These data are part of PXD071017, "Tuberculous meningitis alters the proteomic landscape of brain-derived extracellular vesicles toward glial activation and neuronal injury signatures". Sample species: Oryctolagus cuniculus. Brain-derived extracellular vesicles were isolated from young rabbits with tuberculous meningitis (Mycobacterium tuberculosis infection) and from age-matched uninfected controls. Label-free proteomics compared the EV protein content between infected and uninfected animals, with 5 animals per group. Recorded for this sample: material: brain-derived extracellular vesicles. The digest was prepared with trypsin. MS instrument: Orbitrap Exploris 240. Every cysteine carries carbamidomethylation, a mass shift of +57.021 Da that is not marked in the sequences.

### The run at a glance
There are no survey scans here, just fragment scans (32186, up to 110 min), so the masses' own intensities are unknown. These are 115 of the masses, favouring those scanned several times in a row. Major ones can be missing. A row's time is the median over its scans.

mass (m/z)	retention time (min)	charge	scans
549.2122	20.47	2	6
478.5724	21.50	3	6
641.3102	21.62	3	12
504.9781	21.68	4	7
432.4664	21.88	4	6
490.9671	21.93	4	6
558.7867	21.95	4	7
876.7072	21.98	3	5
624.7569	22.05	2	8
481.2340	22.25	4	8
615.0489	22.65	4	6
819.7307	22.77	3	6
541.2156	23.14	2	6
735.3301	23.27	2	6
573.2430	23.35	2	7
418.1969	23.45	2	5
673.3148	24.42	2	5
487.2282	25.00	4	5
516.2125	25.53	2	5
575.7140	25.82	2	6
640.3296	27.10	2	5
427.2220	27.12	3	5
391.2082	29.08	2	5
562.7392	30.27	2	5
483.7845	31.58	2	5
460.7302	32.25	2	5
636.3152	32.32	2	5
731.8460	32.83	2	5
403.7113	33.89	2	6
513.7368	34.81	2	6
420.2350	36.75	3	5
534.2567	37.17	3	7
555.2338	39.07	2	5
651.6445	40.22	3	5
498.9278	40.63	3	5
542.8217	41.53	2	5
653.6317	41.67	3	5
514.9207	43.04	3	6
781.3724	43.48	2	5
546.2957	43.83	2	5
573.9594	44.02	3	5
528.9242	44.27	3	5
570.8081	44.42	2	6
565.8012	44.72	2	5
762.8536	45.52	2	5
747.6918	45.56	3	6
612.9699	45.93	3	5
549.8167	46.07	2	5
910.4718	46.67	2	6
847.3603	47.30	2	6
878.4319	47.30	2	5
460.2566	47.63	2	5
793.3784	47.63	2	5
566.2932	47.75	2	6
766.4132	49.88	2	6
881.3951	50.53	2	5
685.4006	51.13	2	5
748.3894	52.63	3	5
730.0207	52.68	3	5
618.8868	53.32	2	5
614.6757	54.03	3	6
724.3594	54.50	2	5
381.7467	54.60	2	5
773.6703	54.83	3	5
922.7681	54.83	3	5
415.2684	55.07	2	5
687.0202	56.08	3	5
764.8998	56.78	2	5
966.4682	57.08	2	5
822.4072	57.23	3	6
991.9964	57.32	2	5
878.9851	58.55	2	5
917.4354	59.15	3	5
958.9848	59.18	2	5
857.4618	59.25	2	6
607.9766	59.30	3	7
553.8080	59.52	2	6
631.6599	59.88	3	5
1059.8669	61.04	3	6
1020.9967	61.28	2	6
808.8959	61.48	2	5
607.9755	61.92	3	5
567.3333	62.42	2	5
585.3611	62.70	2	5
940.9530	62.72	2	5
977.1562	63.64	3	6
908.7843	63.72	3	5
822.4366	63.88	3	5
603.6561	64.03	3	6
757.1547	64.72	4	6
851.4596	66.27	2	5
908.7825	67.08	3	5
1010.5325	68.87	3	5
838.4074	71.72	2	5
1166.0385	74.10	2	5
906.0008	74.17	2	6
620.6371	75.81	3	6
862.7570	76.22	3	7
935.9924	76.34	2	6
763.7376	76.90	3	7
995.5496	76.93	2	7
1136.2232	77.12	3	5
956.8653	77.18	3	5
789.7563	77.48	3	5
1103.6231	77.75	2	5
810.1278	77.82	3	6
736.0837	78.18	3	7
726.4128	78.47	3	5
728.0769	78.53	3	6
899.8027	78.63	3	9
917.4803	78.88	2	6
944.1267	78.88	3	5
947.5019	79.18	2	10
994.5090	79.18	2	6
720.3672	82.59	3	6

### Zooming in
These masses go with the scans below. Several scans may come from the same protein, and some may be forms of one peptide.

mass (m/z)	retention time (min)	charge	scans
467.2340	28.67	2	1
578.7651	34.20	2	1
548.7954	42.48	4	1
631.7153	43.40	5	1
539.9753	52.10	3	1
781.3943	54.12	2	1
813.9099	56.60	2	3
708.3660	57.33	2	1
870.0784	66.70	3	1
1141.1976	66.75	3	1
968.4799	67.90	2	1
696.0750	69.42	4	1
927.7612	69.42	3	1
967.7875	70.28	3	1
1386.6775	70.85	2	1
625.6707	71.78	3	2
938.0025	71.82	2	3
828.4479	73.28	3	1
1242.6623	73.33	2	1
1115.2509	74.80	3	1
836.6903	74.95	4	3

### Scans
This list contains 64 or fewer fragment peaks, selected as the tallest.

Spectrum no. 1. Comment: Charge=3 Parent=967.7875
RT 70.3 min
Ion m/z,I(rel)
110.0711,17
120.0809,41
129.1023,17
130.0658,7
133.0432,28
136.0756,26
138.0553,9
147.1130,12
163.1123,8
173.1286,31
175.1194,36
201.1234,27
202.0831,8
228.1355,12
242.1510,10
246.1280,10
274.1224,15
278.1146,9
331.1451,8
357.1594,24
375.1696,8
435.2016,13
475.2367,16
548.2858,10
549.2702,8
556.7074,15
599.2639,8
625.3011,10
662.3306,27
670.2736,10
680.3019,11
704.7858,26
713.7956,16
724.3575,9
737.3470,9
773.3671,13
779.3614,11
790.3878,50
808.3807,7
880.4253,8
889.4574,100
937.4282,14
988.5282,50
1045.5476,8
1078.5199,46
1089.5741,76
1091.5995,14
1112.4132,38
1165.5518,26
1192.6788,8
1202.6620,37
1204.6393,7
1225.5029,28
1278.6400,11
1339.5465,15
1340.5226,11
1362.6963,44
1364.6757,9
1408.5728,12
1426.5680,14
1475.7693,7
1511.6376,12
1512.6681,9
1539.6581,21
Explained peaks: imm(F) (120.0809), imm(C(cam)) (133.0432), int(SL-CO) (173.1286), y1 (175.1194), int(SL) (201.1234), int(NS) (202.0831), int(IN) (228.1355), int(LC-CO) (246.1280), int(LC) (274.1224), int(CLT-H2O) (357.1594), int(CLT) (375.1696), y3 (435.2016), y4 (548.2858), b9++ (556.7074), y5 (662.3306), b11++ (670.2736), b12-H2O++ (704.7858), b12++ (713.7956), y6-NH3 (773.3671), y6 (790.3878), y7 (889.4574), y8 (988.5282), y9 (1089.5741), b9 (1112.4132), y10 (1202.6620), b10 (1225.5029), b11 (1339.5465), y11 (1362.6963), b12-H2O (1408.5728), b12 (1426.5680), y12 (1475.7693), b13 (1539.6581)
Top hit: MGFCTDREDINSLCLTVVQNLMER
Confidence: 0.99
Could also be: none
Source protein: Hydroxymethylglutaryl-CoA synthase (HMGCS1, G1SJY8)

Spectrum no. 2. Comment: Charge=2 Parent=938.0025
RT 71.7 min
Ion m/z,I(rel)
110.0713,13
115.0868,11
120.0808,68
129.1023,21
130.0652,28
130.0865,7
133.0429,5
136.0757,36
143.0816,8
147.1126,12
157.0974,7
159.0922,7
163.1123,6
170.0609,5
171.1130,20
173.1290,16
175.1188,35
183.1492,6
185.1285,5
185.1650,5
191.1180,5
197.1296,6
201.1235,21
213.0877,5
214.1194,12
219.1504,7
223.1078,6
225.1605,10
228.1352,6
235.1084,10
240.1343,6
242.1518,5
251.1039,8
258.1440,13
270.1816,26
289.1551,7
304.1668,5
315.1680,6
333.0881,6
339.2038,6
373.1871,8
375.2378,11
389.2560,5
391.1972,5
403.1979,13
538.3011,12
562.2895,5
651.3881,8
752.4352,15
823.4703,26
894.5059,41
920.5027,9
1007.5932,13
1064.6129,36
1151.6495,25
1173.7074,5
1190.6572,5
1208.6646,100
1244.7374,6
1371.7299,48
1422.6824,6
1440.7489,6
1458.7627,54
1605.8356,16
Explained peaks: int(AA-CO) (115.0868), imm(F) (120.0808), int(GV-CO) (129.1023), imm(Y) (136.0757), int(AA) (143.0816), int(GV) (157.0974), b2 (171.1130), int(SL-CO) (173.1290), y1 (175.1188), int(LA) (185.1285), int(SL) (201.1235), int(SY-CO) (223.1078), int(FS) (235.1084), int(SGL-H2O) (240.1343), int(GLA) (242.1518), int(SY) (251.1039), int(SGL) (258.1440), b3 (270.1816), int(GVF) (304.1668), int(GSGL) (315.1680), y3 (375.2378), int(GVFS) (391.1972), y4 (538.3011), y5 (651.3881), y6 (752.4352), y7 (823.4703), y8 (894.5059), y9 (1007.5932), y10 (1064.6129), y11 (1151.6495), y12-H2O (1190.6572), y12 (1208.6646), y13 (1371.7299), y14-H2O (1440.7489), y14 (1458.7627), y15 (1605.8356)
Top hit: IGVFSYGSGLAATLYSLR
Confidence: 0.99
Could also be: none
Source protein: Hydroxymethylglutaryl-CoA synthase (HMGCS1, G1SJY8)

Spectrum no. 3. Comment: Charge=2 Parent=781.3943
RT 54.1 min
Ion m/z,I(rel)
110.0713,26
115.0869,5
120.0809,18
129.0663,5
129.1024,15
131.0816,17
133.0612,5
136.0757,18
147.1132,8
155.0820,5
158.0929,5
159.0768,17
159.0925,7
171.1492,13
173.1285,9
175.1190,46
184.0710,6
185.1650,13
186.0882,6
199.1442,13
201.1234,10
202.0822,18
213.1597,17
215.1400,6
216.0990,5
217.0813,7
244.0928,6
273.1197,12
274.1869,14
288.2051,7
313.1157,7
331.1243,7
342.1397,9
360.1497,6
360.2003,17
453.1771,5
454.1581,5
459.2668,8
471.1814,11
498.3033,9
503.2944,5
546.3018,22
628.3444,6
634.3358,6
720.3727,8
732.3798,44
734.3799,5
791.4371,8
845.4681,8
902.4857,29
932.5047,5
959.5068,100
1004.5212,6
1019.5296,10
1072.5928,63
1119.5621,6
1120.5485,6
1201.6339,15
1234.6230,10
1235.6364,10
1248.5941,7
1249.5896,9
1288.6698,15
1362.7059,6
Explained peaks: none made
Top hit: no peptide assigned
A peptide near this m/z would explain some peaks: SANSELGGIWSVGQR, charge 2, m/z 780.89; its peaks: b2 (159.0768), y1 (175.1190), b3 (273.1197), b4 (360.1497), y3 (360.2003), y4 (459.2668), y5 (546.3018), y6 (732.3798), y7 (845.4681), y8 (902.4857), y9 (959.5068), y10 (1072.5928), y11 (1201.6339), y12 (1288.6698)

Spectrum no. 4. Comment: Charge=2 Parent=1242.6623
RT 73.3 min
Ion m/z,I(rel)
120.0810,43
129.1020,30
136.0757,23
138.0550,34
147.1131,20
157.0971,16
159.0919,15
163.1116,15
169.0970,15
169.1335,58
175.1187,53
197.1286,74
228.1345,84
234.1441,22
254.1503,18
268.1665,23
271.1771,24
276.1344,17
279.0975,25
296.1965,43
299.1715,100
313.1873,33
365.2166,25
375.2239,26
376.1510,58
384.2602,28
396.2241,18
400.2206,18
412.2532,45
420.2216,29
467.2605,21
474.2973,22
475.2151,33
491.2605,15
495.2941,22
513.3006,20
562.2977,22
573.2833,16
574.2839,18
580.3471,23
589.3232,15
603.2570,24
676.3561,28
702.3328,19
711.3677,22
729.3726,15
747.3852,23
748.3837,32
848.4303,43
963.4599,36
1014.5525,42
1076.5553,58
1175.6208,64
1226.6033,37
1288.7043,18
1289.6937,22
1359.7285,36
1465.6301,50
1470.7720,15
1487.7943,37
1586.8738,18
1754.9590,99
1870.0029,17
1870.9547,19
Explained peaks: a2 (129.1020), y1 (147.1131), b2 (157.0971), int(PA) (169.0970), b3 (228.1345), int(PAV) (268.1665), a4 (271.1771), b4 (299.1715), int(QAI) (313.1873), y3 (375.2239), a5 (384.2602), int(PAVQ) (396.2241), b5 (412.2532), int(PAVQA) (467.2605), y4 (474.2973), b6-H2O (495.2941), b6 (513.3006), int(PAVQAI) (580.3471), y5 (589.3232), y6 (676.3561), b8-H2O (711.3677), b8 (729.3726), y7 (747.3852), y7 isotope (748.3837), y8 (848.4303), y9 (963.4599), y10 (1076.5553), y11 (1175.6208), y12 (1288.7043), y13 (1359.7285), y14-NH3 (1470.7720), y14 (1487.7943), y15 (1586.8738), y17 (1754.9590), y18 (1870.0029)
Top hit: GVAALTTDPAVQAIVLDTASDVLDK isolated at M+1
Confidence: 0.99
Could also be: none
Source protein: Talin 1 (TLN1, G1SYV9)

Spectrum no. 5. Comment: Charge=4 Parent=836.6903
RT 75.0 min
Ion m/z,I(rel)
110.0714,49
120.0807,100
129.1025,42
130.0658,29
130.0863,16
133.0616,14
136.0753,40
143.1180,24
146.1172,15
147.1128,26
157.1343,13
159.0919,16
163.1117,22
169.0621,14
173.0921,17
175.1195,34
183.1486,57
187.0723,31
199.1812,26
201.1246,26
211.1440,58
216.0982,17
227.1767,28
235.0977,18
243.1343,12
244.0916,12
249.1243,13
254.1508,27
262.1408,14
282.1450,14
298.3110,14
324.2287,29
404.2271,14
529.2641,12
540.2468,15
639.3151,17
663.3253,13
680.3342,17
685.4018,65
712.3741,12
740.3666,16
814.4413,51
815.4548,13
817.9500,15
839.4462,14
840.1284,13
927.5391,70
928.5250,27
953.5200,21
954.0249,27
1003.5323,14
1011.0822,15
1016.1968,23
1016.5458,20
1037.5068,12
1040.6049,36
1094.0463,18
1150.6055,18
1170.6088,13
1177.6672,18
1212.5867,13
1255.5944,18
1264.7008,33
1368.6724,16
Explained peaks: imm(H) (110.0714), b2-H2O (169.0621), y1 (175.1195), b2 (187.0723), b3-H2O (282.1450), y4 (404.2271), y7 (685.4018), y8 (814.4413), y15++ (817.9500), y23+++ (839.4462), y9 (927.5391), y18++ (953.5200), y18++ isotope (954.0249), y10 (1040.6049), y11 (1177.6672), y12 (1264.7008)
Top hit: EGISQEALHTQMLTAVQEISHLIEPLASAAR
Confidence: 0.90
Could also be: none
Source protein: Talin 1 (TLN1, G1SYV9)
Probable second peptide in the scan: IPILYGEVEKLEESAVTVMFDK, charge 3, m/z 837.44; its peaks: y1 (147.1128), b2 (211.1440), y2 (262.1408), b3 (324.2287), y4 (540.2468), y5 (639.3151), y6 (740.3666), y11 (1255.5944), y12 (1368.6724)

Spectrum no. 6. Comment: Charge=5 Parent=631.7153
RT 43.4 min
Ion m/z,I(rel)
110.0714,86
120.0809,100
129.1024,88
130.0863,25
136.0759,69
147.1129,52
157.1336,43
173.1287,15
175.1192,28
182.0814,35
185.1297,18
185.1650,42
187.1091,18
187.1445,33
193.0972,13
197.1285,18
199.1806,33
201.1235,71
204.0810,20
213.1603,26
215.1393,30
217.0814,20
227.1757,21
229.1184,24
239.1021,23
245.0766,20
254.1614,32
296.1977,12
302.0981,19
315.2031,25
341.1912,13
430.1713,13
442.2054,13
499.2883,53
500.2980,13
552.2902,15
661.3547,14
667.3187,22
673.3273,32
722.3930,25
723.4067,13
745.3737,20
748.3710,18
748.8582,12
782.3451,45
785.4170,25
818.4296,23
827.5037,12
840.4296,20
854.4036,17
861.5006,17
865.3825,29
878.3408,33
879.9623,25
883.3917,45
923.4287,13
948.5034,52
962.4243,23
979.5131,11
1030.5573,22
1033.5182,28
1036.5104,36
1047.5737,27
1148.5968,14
Explained peaks: imm(H) (110.0714), y1-H2O (129.1024), y1-NH3 (130.0863), y1 (147.1129), y2-NH3 (201.1235), b2 (254.1614), int(DEG) (302.0981), y3 (315.2031), b3 (341.1912), y5 (499.2883), b5 (552.2902), b6 (667.3187), y14++ (745.3737), b7 (782.3451), b8-H2O (865.3825), y17++ (879.9623), b8 (883.3917), y9 (979.5131)
Top hit: RPSPNDDTLDEGVGLVHSNTATEHIPSPAK
Confidence: 0.90
Could also be: none
Source protein: Hydroxymethylglutaryl-CoA synthase (HMGCS1, G1SJY8)

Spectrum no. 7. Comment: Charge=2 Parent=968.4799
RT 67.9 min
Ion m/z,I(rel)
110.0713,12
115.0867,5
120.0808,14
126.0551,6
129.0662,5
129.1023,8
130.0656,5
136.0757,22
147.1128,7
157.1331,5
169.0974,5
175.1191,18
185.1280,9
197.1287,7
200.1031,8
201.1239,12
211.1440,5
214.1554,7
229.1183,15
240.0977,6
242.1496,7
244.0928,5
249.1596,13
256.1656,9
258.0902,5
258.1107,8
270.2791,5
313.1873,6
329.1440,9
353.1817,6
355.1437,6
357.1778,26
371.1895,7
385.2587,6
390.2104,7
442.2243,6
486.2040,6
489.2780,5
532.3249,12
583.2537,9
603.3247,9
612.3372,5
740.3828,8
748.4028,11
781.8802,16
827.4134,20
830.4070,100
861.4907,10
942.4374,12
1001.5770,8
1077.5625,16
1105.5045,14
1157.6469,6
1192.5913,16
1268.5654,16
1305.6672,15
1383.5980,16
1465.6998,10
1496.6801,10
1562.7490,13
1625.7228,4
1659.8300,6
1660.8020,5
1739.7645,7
Explained peaks: imm(F) (120.0808), imm(Y) (136.0757), y1 (175.1191), int(LS) (201.1239), int(IP) (211.1440), a2 (249.1596), int(PC) (258.0902), int(PPC) (355.1437), y3 (385.2587), int(PCLD) (486.2040), y4 (532.3249), int(PPCLD) (583.2537), y6 (748.4028), y13++ (781.8802), y14++ (830.4070), y7 (861.4907), y9 (1077.5625), y10 (1192.5913), y11 (1305.6672), y12 (1465.6998), y13 (1562.7490), y14 (1659.8300)
Top hit: YIPPCLDSELSEFPLR
Confidence: 0.99
Could also be: none
Source protein: SPARC (SPARC, P36233)
Probable second peptide in the scan: VEQIAAIAQELNELDYYDSHNVNTR, charge 3, m/z 969.14; its peaks: b2 (229.1183), b3 (357.1778), y3 (390.2104), y4 (489.2780), y5 (603.3247), b6 (612.3372), y6 (740.3828), y7 (827.4134), y8 (942.4374), y9 (1105.5045), y10 (1268.5654), y11 (1383.5980), y12 (1496.6801), y13 (1625.7228), y14 (1739.7645)

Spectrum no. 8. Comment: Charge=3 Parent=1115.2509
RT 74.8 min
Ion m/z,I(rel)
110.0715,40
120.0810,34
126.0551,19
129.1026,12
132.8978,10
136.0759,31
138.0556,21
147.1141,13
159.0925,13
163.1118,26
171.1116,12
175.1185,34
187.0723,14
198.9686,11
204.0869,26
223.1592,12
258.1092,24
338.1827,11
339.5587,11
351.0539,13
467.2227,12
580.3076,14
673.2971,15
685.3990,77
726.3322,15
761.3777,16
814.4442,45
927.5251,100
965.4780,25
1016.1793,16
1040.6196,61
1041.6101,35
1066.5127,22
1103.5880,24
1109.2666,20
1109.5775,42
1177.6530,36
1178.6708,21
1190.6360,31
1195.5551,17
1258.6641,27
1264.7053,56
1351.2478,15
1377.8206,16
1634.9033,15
The same neutral mass as scan 5, in a different charge state and at about the same time. Shared peaks include scan 5's b2, y1, y7, y8, y9, y10, y11 and y12.
Explained peaks: imm(H) (110.0715), int(GI) (171.1116), y1 (175.1185), b2 (187.0723), int(QE) (258.1092), int(ISH) (338.1827), int(EISH) (467.2227), y7 (685.3990), b14-H2O++ (761.3777), y8 (814.4442), y9 (927.5251), b9 (965.4780), y10 (1040.6196), b10 (1066.5127), precursor-H2O+++ (1109.2666), precursor-NH3+++ (1109.5775), y11 (1177.6530), y23++ (1258.6641), y12 (1264.7053), y15 (1634.9033)
Top hit: EGISQEALHTQMLTAVQEISHLIEPLASAAR
Confidence: 0.90
Could also be: none
Source protein: Talin 1 (TLN1, G1SYV9)

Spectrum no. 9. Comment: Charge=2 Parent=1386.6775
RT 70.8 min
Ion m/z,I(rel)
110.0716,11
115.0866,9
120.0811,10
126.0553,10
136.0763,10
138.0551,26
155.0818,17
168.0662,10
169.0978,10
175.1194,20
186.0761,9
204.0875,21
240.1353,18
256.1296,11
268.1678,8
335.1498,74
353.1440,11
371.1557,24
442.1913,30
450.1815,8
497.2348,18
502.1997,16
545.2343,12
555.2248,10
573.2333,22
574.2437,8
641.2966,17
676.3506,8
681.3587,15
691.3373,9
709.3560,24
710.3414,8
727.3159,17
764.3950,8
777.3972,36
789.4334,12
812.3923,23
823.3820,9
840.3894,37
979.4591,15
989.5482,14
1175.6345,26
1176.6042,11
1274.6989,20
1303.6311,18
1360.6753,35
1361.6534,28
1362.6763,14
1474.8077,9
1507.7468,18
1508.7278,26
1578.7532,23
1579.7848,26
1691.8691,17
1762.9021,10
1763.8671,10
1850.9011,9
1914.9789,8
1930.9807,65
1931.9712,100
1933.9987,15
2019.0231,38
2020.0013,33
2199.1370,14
Explained peaks: imm(F) (120.0811), imm(Y) (136.0763), y1 (175.1194), y6 (789.4334), y8 (989.5482), y9 (1175.6345), y10 (1274.6989), y12 (1474.8077), y15 (1850.9011), y17 (2019.0231)
Top hit: YMGSLTTPACSETVVWTVFQEPIR
Confidence: 0.90
Could also be: none
Source protein: Carbonic anhydrase 4 (CA4, P48283)

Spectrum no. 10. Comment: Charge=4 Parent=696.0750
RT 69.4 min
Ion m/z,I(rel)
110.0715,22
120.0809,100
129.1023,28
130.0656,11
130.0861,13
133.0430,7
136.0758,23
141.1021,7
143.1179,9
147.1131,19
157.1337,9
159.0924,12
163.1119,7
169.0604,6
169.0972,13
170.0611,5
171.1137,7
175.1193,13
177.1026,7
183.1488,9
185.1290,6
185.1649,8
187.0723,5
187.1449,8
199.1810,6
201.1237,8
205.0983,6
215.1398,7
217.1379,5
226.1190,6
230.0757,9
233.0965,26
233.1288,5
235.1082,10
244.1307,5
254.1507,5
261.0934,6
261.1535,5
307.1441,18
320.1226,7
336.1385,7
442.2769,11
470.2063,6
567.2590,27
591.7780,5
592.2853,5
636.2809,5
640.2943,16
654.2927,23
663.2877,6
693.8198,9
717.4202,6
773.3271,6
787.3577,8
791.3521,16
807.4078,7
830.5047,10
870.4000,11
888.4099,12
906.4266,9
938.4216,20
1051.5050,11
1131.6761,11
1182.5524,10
Explained peaks: imm(H) (110.0715), imm(F) (120.0809), y1-H2O (129.1023), y1-NH3 (130.0861), imm(C(cam)) (133.0430), imm(Y) (136.0758), int(GI-CO) (143.1179), y1 (147.1131), b2-H2O (169.0604), int(GI) (171.1137), int(FG-CO) (177.1026), b2 (187.0723), int(TL-CO) (187.1449), int(FG) (205.0983), int(TL) (215.1398), int(ND) (230.0757), int(DK) (244.1307), y2 (307.1441), int(DFG) (320.1226), int(GFM) (336.1385), y3 (470.2063), y4 (567.2590), y9++ (591.7780), y9++ isotope (592.2853), y5-H2O (636.2809), b6-H2O (640.2943), y5 (654.2927), y11++ (693.8198), b7-H2O (787.3577), y6 (791.3521), b8-H2O (888.4099), b8 (906.4266), y7 (938.4216), y8 (1051.5050), y9 (1182.5524)
Top hit: EGIDKDFTLNDFGFMIFHSPYCK
Confidence: 0.99
Could also be: none
Source protein: Hydroxymethylglutaryl-CoA synthase (HMGCS1, G1SJY8)

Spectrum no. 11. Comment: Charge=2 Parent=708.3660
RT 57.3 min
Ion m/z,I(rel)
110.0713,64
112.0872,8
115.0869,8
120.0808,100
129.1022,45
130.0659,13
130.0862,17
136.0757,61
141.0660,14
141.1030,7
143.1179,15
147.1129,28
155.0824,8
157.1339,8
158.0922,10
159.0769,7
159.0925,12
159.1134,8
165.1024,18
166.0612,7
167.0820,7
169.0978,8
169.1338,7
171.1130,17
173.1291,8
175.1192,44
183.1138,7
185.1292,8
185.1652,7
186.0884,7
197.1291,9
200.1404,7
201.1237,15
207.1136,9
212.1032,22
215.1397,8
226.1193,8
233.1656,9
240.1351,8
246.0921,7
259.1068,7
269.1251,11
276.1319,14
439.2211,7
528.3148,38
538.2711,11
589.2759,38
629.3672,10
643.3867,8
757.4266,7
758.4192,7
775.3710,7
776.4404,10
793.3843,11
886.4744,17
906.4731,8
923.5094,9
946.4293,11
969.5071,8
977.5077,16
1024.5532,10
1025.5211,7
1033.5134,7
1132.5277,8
Explained peaks: imm(R-NH3) (112.0872), a2 (143.1179), y1-NH3 (158.0922), b2 (171.1130), y1 (175.1192), y5 (589.2759), y8 (946.4293), y10 (1132.5277)
Top hit: AVLSVELDPMEGR
Confidence: 0.90
Could also be: none
Source protein: E3 ubiquitin-protein ligase RNF123 (RNF123, A0A5F9C6I2)

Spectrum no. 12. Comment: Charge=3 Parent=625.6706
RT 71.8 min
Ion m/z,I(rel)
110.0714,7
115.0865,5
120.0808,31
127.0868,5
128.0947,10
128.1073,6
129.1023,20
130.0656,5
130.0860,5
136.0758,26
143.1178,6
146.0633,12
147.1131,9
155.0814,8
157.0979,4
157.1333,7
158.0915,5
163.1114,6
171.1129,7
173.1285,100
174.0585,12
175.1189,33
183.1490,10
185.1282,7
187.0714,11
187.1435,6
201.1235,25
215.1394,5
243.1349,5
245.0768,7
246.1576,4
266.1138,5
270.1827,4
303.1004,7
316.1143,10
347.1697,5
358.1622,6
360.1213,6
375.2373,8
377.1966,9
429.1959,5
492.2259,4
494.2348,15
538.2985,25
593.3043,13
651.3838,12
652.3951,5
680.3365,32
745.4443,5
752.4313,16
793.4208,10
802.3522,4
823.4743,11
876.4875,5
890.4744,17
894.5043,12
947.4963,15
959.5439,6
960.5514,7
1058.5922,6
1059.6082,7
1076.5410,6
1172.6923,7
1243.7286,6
Same neutral mass as scan 2, in a different charge state and at about the same time. Shared peaks include scan 2's b3, y1, y3, y4, y5, y6, y7 and y8.
Explained peaks: imm(F) (120.0808), imm(Y) (136.0758), a2 (143.1178), y1-NH3 (158.0915), b2 (171.1129), y1 (175.1189), b3 (270.1827), y3 (375.2373), y4 (538.2985), y5 (651.3838), y6 (752.4313), y7 (823.4743), y8-H2O (876.4875), y8 (894.5043)
Top hit: IGVFSYGSGLAATLYSLR
Confidence: 0.99
Could also be: none
Source protein: Hydroxymethylglutaryl-CoA synthase (HMGCS1, G1SJY8)

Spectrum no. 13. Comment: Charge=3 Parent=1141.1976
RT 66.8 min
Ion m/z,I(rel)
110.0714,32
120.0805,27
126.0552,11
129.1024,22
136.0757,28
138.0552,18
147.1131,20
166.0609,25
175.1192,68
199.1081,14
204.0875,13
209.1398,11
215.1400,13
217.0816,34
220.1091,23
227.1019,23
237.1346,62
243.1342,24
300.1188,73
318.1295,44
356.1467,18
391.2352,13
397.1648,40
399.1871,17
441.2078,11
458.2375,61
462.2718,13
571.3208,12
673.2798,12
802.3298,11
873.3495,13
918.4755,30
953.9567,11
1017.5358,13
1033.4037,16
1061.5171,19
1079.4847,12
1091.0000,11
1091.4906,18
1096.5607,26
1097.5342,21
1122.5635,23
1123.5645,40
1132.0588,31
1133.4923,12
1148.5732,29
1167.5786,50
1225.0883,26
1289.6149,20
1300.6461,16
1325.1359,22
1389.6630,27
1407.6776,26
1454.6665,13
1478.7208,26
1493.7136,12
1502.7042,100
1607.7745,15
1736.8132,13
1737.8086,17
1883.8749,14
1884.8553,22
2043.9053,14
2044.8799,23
Explained peaks: y1 (175.1192), b2 (217.0816), b3-H2O (300.1188), b3 (318.1295), int(PEE) (356.1467), b4-H2O (399.1871), y16++ (953.9567), y20++ (1132.0588), y21++ (1167.5786), y22++ (1225.0883), y23++ (1289.6149), y24++ (1325.1359), y25++ (1389.6630), y27-H2O++ (1493.7136), y27++ (1502.7042), b19-H2O (1884.8553)
Top hit: TDTVPEEAEDAAATISATETLSEEEQEELRR isolated at M+1
Confidence: 0.90
Could also be: none
Source protein: Tumor protein D52 (A0A5F9CJ99)

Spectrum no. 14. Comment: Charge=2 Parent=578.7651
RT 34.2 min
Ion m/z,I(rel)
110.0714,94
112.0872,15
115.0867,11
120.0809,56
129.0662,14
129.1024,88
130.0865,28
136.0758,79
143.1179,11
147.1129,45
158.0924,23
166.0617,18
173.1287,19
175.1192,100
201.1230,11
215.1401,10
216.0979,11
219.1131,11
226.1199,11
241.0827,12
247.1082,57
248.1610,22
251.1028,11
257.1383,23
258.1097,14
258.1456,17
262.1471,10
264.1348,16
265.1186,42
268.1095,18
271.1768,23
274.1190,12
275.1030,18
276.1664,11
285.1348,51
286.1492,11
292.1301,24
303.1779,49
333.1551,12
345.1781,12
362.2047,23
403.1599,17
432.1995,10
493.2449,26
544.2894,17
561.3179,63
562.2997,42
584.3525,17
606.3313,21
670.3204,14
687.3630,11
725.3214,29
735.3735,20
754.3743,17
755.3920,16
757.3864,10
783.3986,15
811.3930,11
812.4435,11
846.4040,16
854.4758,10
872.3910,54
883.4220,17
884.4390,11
Explained peaks: imm(H) (110.0714), imm(R-NH3) (112.0872), imm(F) (120.0809), imm(Y) (136.0758), y1-NH3 (158.0924), y1 (175.1192), a2 (257.1383), int(FSG-H2O) (274.1190), b2 (285.1348), y2-NH3 (286.1492), int(FSG) (292.1301), y2 (303.1779), b3 (432.1995), y6 (725.3214), y7 (872.3910)
Top hit: FHFSGYDQR
Confidence: 0.98
Could also be: none
Source protein: Carbonic anhydrase 4 (CA4, P48283)

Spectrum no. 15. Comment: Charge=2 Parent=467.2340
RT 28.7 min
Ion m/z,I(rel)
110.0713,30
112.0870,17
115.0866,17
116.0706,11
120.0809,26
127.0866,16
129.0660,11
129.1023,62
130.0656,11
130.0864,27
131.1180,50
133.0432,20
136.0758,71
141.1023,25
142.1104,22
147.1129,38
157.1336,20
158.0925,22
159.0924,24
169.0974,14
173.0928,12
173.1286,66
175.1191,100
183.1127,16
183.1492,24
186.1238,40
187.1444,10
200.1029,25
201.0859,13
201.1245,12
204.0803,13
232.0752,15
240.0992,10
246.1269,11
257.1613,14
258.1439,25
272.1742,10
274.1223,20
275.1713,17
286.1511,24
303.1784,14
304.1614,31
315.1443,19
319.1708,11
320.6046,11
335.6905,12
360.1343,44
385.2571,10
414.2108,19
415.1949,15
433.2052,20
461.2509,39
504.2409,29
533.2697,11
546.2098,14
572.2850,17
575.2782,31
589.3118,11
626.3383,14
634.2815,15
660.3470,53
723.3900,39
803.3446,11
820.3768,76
Explained peaks: y1-H2O (129.1023), y1-NH3 (130.0864), imm(C(cam)) (133.0432), y1 (147.1129), imm(W) (159.0924), a2 (246.1269), y2-H2O (257.1613), y2-NH3 (258.1439), b2 (274.1223), y2 (275.1713), int(CAQ) (360.1343), y3 (461.2509), int(CAQW) (546.2098), y4-NH3 (572.2850), y4 (589.3118), y5 (660.3470), y6-NH3 (803.3446), y6 (820.3768)
Top hit: ICAQWQK
Confidence: 0.99
Could also be: none
Source protein: Hydroxymethylglutaryl-CoA synthase (HMGCS1, G1SJY8)

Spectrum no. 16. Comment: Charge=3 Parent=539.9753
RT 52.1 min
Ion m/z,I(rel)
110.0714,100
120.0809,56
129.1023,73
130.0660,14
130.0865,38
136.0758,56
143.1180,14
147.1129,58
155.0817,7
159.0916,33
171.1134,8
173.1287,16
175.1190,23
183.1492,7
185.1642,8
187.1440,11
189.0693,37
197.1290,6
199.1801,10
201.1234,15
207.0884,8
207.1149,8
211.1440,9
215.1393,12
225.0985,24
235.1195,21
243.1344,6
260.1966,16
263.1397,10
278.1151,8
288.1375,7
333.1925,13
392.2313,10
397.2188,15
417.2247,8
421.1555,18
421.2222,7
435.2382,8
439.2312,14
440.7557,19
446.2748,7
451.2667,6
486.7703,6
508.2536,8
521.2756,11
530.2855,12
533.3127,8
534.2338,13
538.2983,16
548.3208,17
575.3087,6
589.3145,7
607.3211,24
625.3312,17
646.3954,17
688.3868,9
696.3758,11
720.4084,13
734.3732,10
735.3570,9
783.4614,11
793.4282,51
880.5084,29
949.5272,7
Explained peaks: imm(H) (110.0714), y1-H2O (129.1023), y1-NH3 (130.0865), y1 (147.1129), imm(W) (159.0916), int(SI-CO) (173.1287), int(IP-CO) (183.1492), int(TL-CO) (187.1440), int(TL-H2O) (197.1290), int(SI) (201.1234), b2-H2O (207.0884), int(IP) (211.1440), int(TL) (215.1393), b2 (225.0985), int(PH) (235.1195), y2 (333.1925), y6++ (392.2313), b4-H2O (421.2222), int(SIPH) (435.2382), b4 (439.2312), y7++ (440.7557), y3 (446.2748), int(HSLL) (451.2667), b9++ (486.7703), b10-H2O++ (521.2756), b10++ (530.2855), b5 (538.2983), int(PHSLL) (548.3208), b6-H2O (607.3211), b6 (625.3312), y5 (646.3954), b7-H2O (720.4084), y6 (783.4614), y7 (880.5084)
Top hit: HSTLVSIPHSLLWK
Confidence: 0.99
Could also be: none
Source protein: Potassium channel tetramerization domain containing 16 (KCTD16, G1T0R2)
Probable second peptide in the scan: MGVPYCILK, charge 2, m/z 540.78; its peaks: b2 (189.0693), y2 (260.1966), b3 (288.1375), y4 (533.3127), y5 (696.3758), y6 (793.4282)

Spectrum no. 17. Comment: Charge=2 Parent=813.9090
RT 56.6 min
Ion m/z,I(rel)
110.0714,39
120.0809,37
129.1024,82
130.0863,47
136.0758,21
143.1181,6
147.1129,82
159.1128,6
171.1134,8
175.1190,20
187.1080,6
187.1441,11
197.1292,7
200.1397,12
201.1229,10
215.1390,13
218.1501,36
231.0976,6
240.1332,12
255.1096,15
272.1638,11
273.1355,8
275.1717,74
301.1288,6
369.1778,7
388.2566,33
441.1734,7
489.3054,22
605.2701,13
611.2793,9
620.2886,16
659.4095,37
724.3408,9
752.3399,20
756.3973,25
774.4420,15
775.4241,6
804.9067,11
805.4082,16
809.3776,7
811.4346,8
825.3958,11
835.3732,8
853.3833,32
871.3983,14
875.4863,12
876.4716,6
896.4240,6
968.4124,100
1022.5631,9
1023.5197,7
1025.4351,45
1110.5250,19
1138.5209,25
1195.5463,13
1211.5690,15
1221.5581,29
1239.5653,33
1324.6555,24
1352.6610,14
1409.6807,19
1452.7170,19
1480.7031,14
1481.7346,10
Explained peaks: none made
Top hit: no peptide assigned

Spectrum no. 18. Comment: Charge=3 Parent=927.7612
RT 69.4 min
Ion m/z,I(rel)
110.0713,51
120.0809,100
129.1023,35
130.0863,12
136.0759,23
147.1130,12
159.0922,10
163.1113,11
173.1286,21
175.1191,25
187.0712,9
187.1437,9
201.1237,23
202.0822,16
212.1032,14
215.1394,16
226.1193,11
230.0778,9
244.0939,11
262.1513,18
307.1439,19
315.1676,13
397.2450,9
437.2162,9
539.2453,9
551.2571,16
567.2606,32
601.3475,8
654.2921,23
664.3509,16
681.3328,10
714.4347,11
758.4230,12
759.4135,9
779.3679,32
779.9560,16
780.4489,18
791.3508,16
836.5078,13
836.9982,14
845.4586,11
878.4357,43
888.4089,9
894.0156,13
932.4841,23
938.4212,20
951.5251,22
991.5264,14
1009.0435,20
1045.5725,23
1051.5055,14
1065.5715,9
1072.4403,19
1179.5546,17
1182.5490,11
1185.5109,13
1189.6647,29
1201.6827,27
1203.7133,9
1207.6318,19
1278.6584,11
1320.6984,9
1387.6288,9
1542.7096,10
The same neutral mass as scan 10, in a different charge state and at about the same time. Recurring here: that scan's y1, y2, y4, y5, y6, y7, y8 and y9.
Explained peaks: imm(H) (110.0713), imm(F) (120.0809), y1-H2O (129.1023), y1-NH3 (130.0863), imm(Y) (136.0759), y1 (147.1130), b2 (187.0712), y2 (307.1439), y4 (567.2606), y5 (654.2921), y6 (791.3508), b8-H2O (888.4089), y7 (938.4212), y8 (1051.5055), y9 (1182.5490)
Top hit: EGIDKDFTLNDFGFMIFHSPYCK
Confidence: 0.90
Could also be: none
Source protein: Hydroxymethylglutaryl-CoA synthase (HMGCS1, G1SJY8)

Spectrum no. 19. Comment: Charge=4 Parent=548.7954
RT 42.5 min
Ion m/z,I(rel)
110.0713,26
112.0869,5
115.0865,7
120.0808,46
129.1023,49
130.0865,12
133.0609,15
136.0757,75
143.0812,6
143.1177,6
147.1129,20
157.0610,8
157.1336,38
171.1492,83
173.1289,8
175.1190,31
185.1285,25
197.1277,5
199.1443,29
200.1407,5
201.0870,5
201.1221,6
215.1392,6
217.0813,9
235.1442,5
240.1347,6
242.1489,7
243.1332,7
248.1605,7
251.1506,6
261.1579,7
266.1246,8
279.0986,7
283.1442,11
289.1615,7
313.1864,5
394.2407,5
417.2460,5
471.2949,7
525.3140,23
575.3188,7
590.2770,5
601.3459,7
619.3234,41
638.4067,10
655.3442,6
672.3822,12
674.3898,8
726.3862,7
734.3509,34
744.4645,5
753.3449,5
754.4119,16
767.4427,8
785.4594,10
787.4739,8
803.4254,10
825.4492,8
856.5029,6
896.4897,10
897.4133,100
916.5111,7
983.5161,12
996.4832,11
Explained peaks: imm(H) (110.0713), y1-H2O (129.1023), y1-NH3 (130.0865), y1 (147.1129), a2 (157.1336), b2 (185.1285), y5 (525.3140), y7 (767.4427), y8 (896.4897), y9 (983.5161)
Top hit: LASEAKPAAVAAESEEIGAHIK
Confidence: 0.90
Could also be: none
Source protein: Talin 1 (TLN1, G1SYV9)
Probable second peptide in the scan: VVYDAMIER, charge 2, m/z 548.28; its peaks: y1 (175.1190), b2 (199.1443), y3 (417.2460), y5 (619.3234), y6 (734.3509), y7 (897.4133), y8 (996.4832)

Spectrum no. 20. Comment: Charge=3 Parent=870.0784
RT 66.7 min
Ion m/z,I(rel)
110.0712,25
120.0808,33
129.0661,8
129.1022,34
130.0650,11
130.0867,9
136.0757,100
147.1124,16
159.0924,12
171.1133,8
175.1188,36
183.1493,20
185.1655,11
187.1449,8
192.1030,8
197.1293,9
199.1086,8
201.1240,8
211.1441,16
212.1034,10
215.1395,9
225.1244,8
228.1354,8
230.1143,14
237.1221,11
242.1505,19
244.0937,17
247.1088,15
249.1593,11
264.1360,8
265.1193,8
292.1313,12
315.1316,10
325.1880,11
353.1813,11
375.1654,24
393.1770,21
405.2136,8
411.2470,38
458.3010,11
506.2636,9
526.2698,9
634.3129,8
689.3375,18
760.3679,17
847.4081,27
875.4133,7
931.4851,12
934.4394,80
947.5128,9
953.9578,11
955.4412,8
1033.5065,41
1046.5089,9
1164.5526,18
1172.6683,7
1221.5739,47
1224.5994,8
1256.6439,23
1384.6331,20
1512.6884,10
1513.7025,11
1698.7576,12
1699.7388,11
Explained peaks: none made
Top hit: unassigned

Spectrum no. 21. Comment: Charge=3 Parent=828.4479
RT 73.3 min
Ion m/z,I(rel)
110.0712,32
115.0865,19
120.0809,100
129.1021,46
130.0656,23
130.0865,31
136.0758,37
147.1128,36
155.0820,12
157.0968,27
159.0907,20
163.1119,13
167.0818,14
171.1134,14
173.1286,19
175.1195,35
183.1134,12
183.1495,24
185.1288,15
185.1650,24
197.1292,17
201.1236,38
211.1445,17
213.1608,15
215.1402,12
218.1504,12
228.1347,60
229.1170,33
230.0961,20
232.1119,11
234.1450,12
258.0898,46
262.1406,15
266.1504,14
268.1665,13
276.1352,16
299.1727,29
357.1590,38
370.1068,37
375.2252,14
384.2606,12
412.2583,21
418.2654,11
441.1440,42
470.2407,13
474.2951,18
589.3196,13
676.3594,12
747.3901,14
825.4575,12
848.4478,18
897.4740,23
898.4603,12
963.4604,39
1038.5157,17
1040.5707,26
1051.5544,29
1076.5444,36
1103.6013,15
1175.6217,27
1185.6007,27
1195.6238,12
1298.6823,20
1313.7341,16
Explained peaks: a2 (129.1021), y1-NH3 (130.0865), y1 (147.1128), b2 (157.0968), b3 (228.1347), y2 (262.1406), int(PAV) (268.1665), b4 (299.1727), y3 (375.2252), a5 (384.2606), b5 (412.2583), y4 (474.2951), y5 (589.3196), y6 (676.3594), y7 (747.3901), y8 (848.4478), b10 (897.4740), y9 (963.4604), y10 (1076.5444), y11 (1175.6217), b13 (1195.6238)
Top hit: GVAALTTDPAVQAIVLDTASDVLDK
Confidence: 0.99
Could also be: none
Source protein: Talin 1 (TLN1, G1SYV9)

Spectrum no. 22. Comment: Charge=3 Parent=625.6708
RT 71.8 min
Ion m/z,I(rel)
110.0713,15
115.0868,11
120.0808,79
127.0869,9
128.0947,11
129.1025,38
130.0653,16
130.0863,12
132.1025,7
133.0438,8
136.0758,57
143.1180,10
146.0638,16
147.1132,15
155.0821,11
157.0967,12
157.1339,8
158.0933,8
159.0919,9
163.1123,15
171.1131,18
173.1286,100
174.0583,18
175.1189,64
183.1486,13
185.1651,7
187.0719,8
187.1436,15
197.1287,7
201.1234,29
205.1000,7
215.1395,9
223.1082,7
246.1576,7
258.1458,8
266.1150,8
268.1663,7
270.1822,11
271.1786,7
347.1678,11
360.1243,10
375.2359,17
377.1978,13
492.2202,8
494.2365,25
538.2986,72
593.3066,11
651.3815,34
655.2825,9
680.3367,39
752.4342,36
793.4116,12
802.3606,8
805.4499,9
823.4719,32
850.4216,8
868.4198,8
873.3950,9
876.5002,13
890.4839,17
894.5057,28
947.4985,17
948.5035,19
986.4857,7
Same neutral mass as scan 2, in a different charge state and at about the same time. Recurring here: scan 2's b3, y1, y3, y4, y5, y6, y7 and y8.
Explained peaks: imm(F) (120.0808), int(GV-CO) (129.1025), imm(Y) (136.0758), a2 (143.1180), int(GV) (157.0967), y1-NH3 (158.0933), b2 (171.1131), int(SL-CO) (173.1286), y1 (175.1189), int(TL-CO) (187.1436), int(TL-H2O) (197.1287), int(SL) (201.1234), int(TL) (215.1395), int(SGL) (258.1458), b3 (270.1822), y2-NH3 (271.1786), y3 (375.2359), y4 (538.2986), y5 (651.3815), y6 (752.4342), y7-H2O (805.4499), y7 (823.4719), b9-H2O (850.4216), b9 (868.4198), y8-H2O (876.5002), y8 (894.5057)
Top hit: IGVFSYGSGLAATLYSLR
Confidence: 0.99
Could also be: none
Source protein: Hydroxymethylglutaryl-CoA synthase (HMGCS1, G1SJY8)

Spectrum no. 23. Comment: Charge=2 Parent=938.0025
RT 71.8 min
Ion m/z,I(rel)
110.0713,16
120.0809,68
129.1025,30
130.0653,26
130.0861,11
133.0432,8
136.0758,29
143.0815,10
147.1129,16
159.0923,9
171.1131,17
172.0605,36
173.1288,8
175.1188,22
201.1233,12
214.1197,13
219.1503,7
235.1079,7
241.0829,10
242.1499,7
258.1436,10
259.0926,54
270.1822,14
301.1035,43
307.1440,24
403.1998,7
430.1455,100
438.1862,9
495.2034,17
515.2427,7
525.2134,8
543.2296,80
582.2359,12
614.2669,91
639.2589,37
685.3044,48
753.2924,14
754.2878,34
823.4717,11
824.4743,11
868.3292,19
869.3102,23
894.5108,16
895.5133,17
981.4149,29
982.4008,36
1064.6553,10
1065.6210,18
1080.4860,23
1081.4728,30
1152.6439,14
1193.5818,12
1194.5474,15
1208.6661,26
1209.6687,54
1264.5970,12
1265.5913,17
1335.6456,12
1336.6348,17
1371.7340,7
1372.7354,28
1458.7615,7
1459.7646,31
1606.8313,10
Same precursor as scan 2 and at about the same time. Recurring here: that scan's b2, b3, y1, y7, y8, y12, y13 and y14.
Explained peaks: imm(F) (120.0809), imm(Y) (136.0758), b2 (171.1131), y1 (175.1188), b3 (270.1822), y7 (823.4717), y7 isotope (824.4743), y8 (894.5108), y8 isotope (895.5133), y12 (1208.6661), y13 (1371.7340), y14 (1458.7615)
Top hit: IGVFSYGSGLAATLYSLR
Confidence: 0.90
Could also be: none
Source protein: Hydroxymethylglutaryl-CoA synthase (HMGCS1, G1SJY8)

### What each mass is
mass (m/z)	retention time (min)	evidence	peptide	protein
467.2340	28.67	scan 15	ICAQWQK	HMGCS1
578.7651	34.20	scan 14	FHFSGYDQR	CA4
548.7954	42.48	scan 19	LASEAKPAAVAAESEEIGAHIK	TLN1
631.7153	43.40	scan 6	RPSPNDDTLDEGVGLVHSNTATEHIPSPAK	HMGCS1
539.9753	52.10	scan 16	HSTLVSIPHSLLWK	KCTD16
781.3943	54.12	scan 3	unassigned	-
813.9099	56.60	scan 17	unassigned	-
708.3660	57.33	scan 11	AVLSVELDPMEGR	RNF123
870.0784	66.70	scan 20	unassigned	-
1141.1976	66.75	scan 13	TDTVPEEAEDAAATISATETLSEEEQEELRR isolated at M+1	Tumor protein D52 (A0A5F9CJ99)
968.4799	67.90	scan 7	YIPPCLDSELSEFPLR	SPARC
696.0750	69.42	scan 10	EGIDKDFTLNDFGFMIFHSPYCK	HMGCS1
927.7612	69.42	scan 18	EGIDKDFTLNDFGFMIFHSPYCK	HMGCS1
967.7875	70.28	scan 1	MGFCTDREDINSLCLTVVQNLMER	HMGCS1
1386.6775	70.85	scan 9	YMGSLTTPACSETVVWTVFQEPIR	CA4
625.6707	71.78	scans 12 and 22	IGVFSYGSGLAATLYSLR	HMGCS1
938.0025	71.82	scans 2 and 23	IGVFSYGSGLAATLYSLR	HMGCS1
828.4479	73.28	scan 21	GVAALTTDPAVQAIVLDTASDVLDK	TLN1
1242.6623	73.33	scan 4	GVAALTTDPAVQAIVLDTASDVLDK isolated at M+1	TLN1
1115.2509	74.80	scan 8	EGISQEALHTQMLTAVQEISHLIEPLASAAR	TLN1
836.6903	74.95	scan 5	EGISQEALHTQMLTAVQEISHLIEPLASAAR	TLN1

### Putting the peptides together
- Scans 1, 2, 6, 10, 12, 15, 18, 22 and 23: 5 peptides of Hydroxymethylglutaryl-CoA synthase (HMGCS1, G1SJY8). These scans cover residues 80-103, 264-293, 394-411 and 493-522 of its 544 residues.
- Scans 4, 5, 8, 19 and 21: 3 peptides of Talin 1 (TLN1, G1SYV9). These scans cover residues 1154-1178, 1708-1738 and 1913-1934 of its 2558 residues.
- Scans 9 and 14: 2 peptides of Carbonic anhydrase 4 (CA4, P48283). These scans cover residues 68-76 and 216-239 of its 308 residues.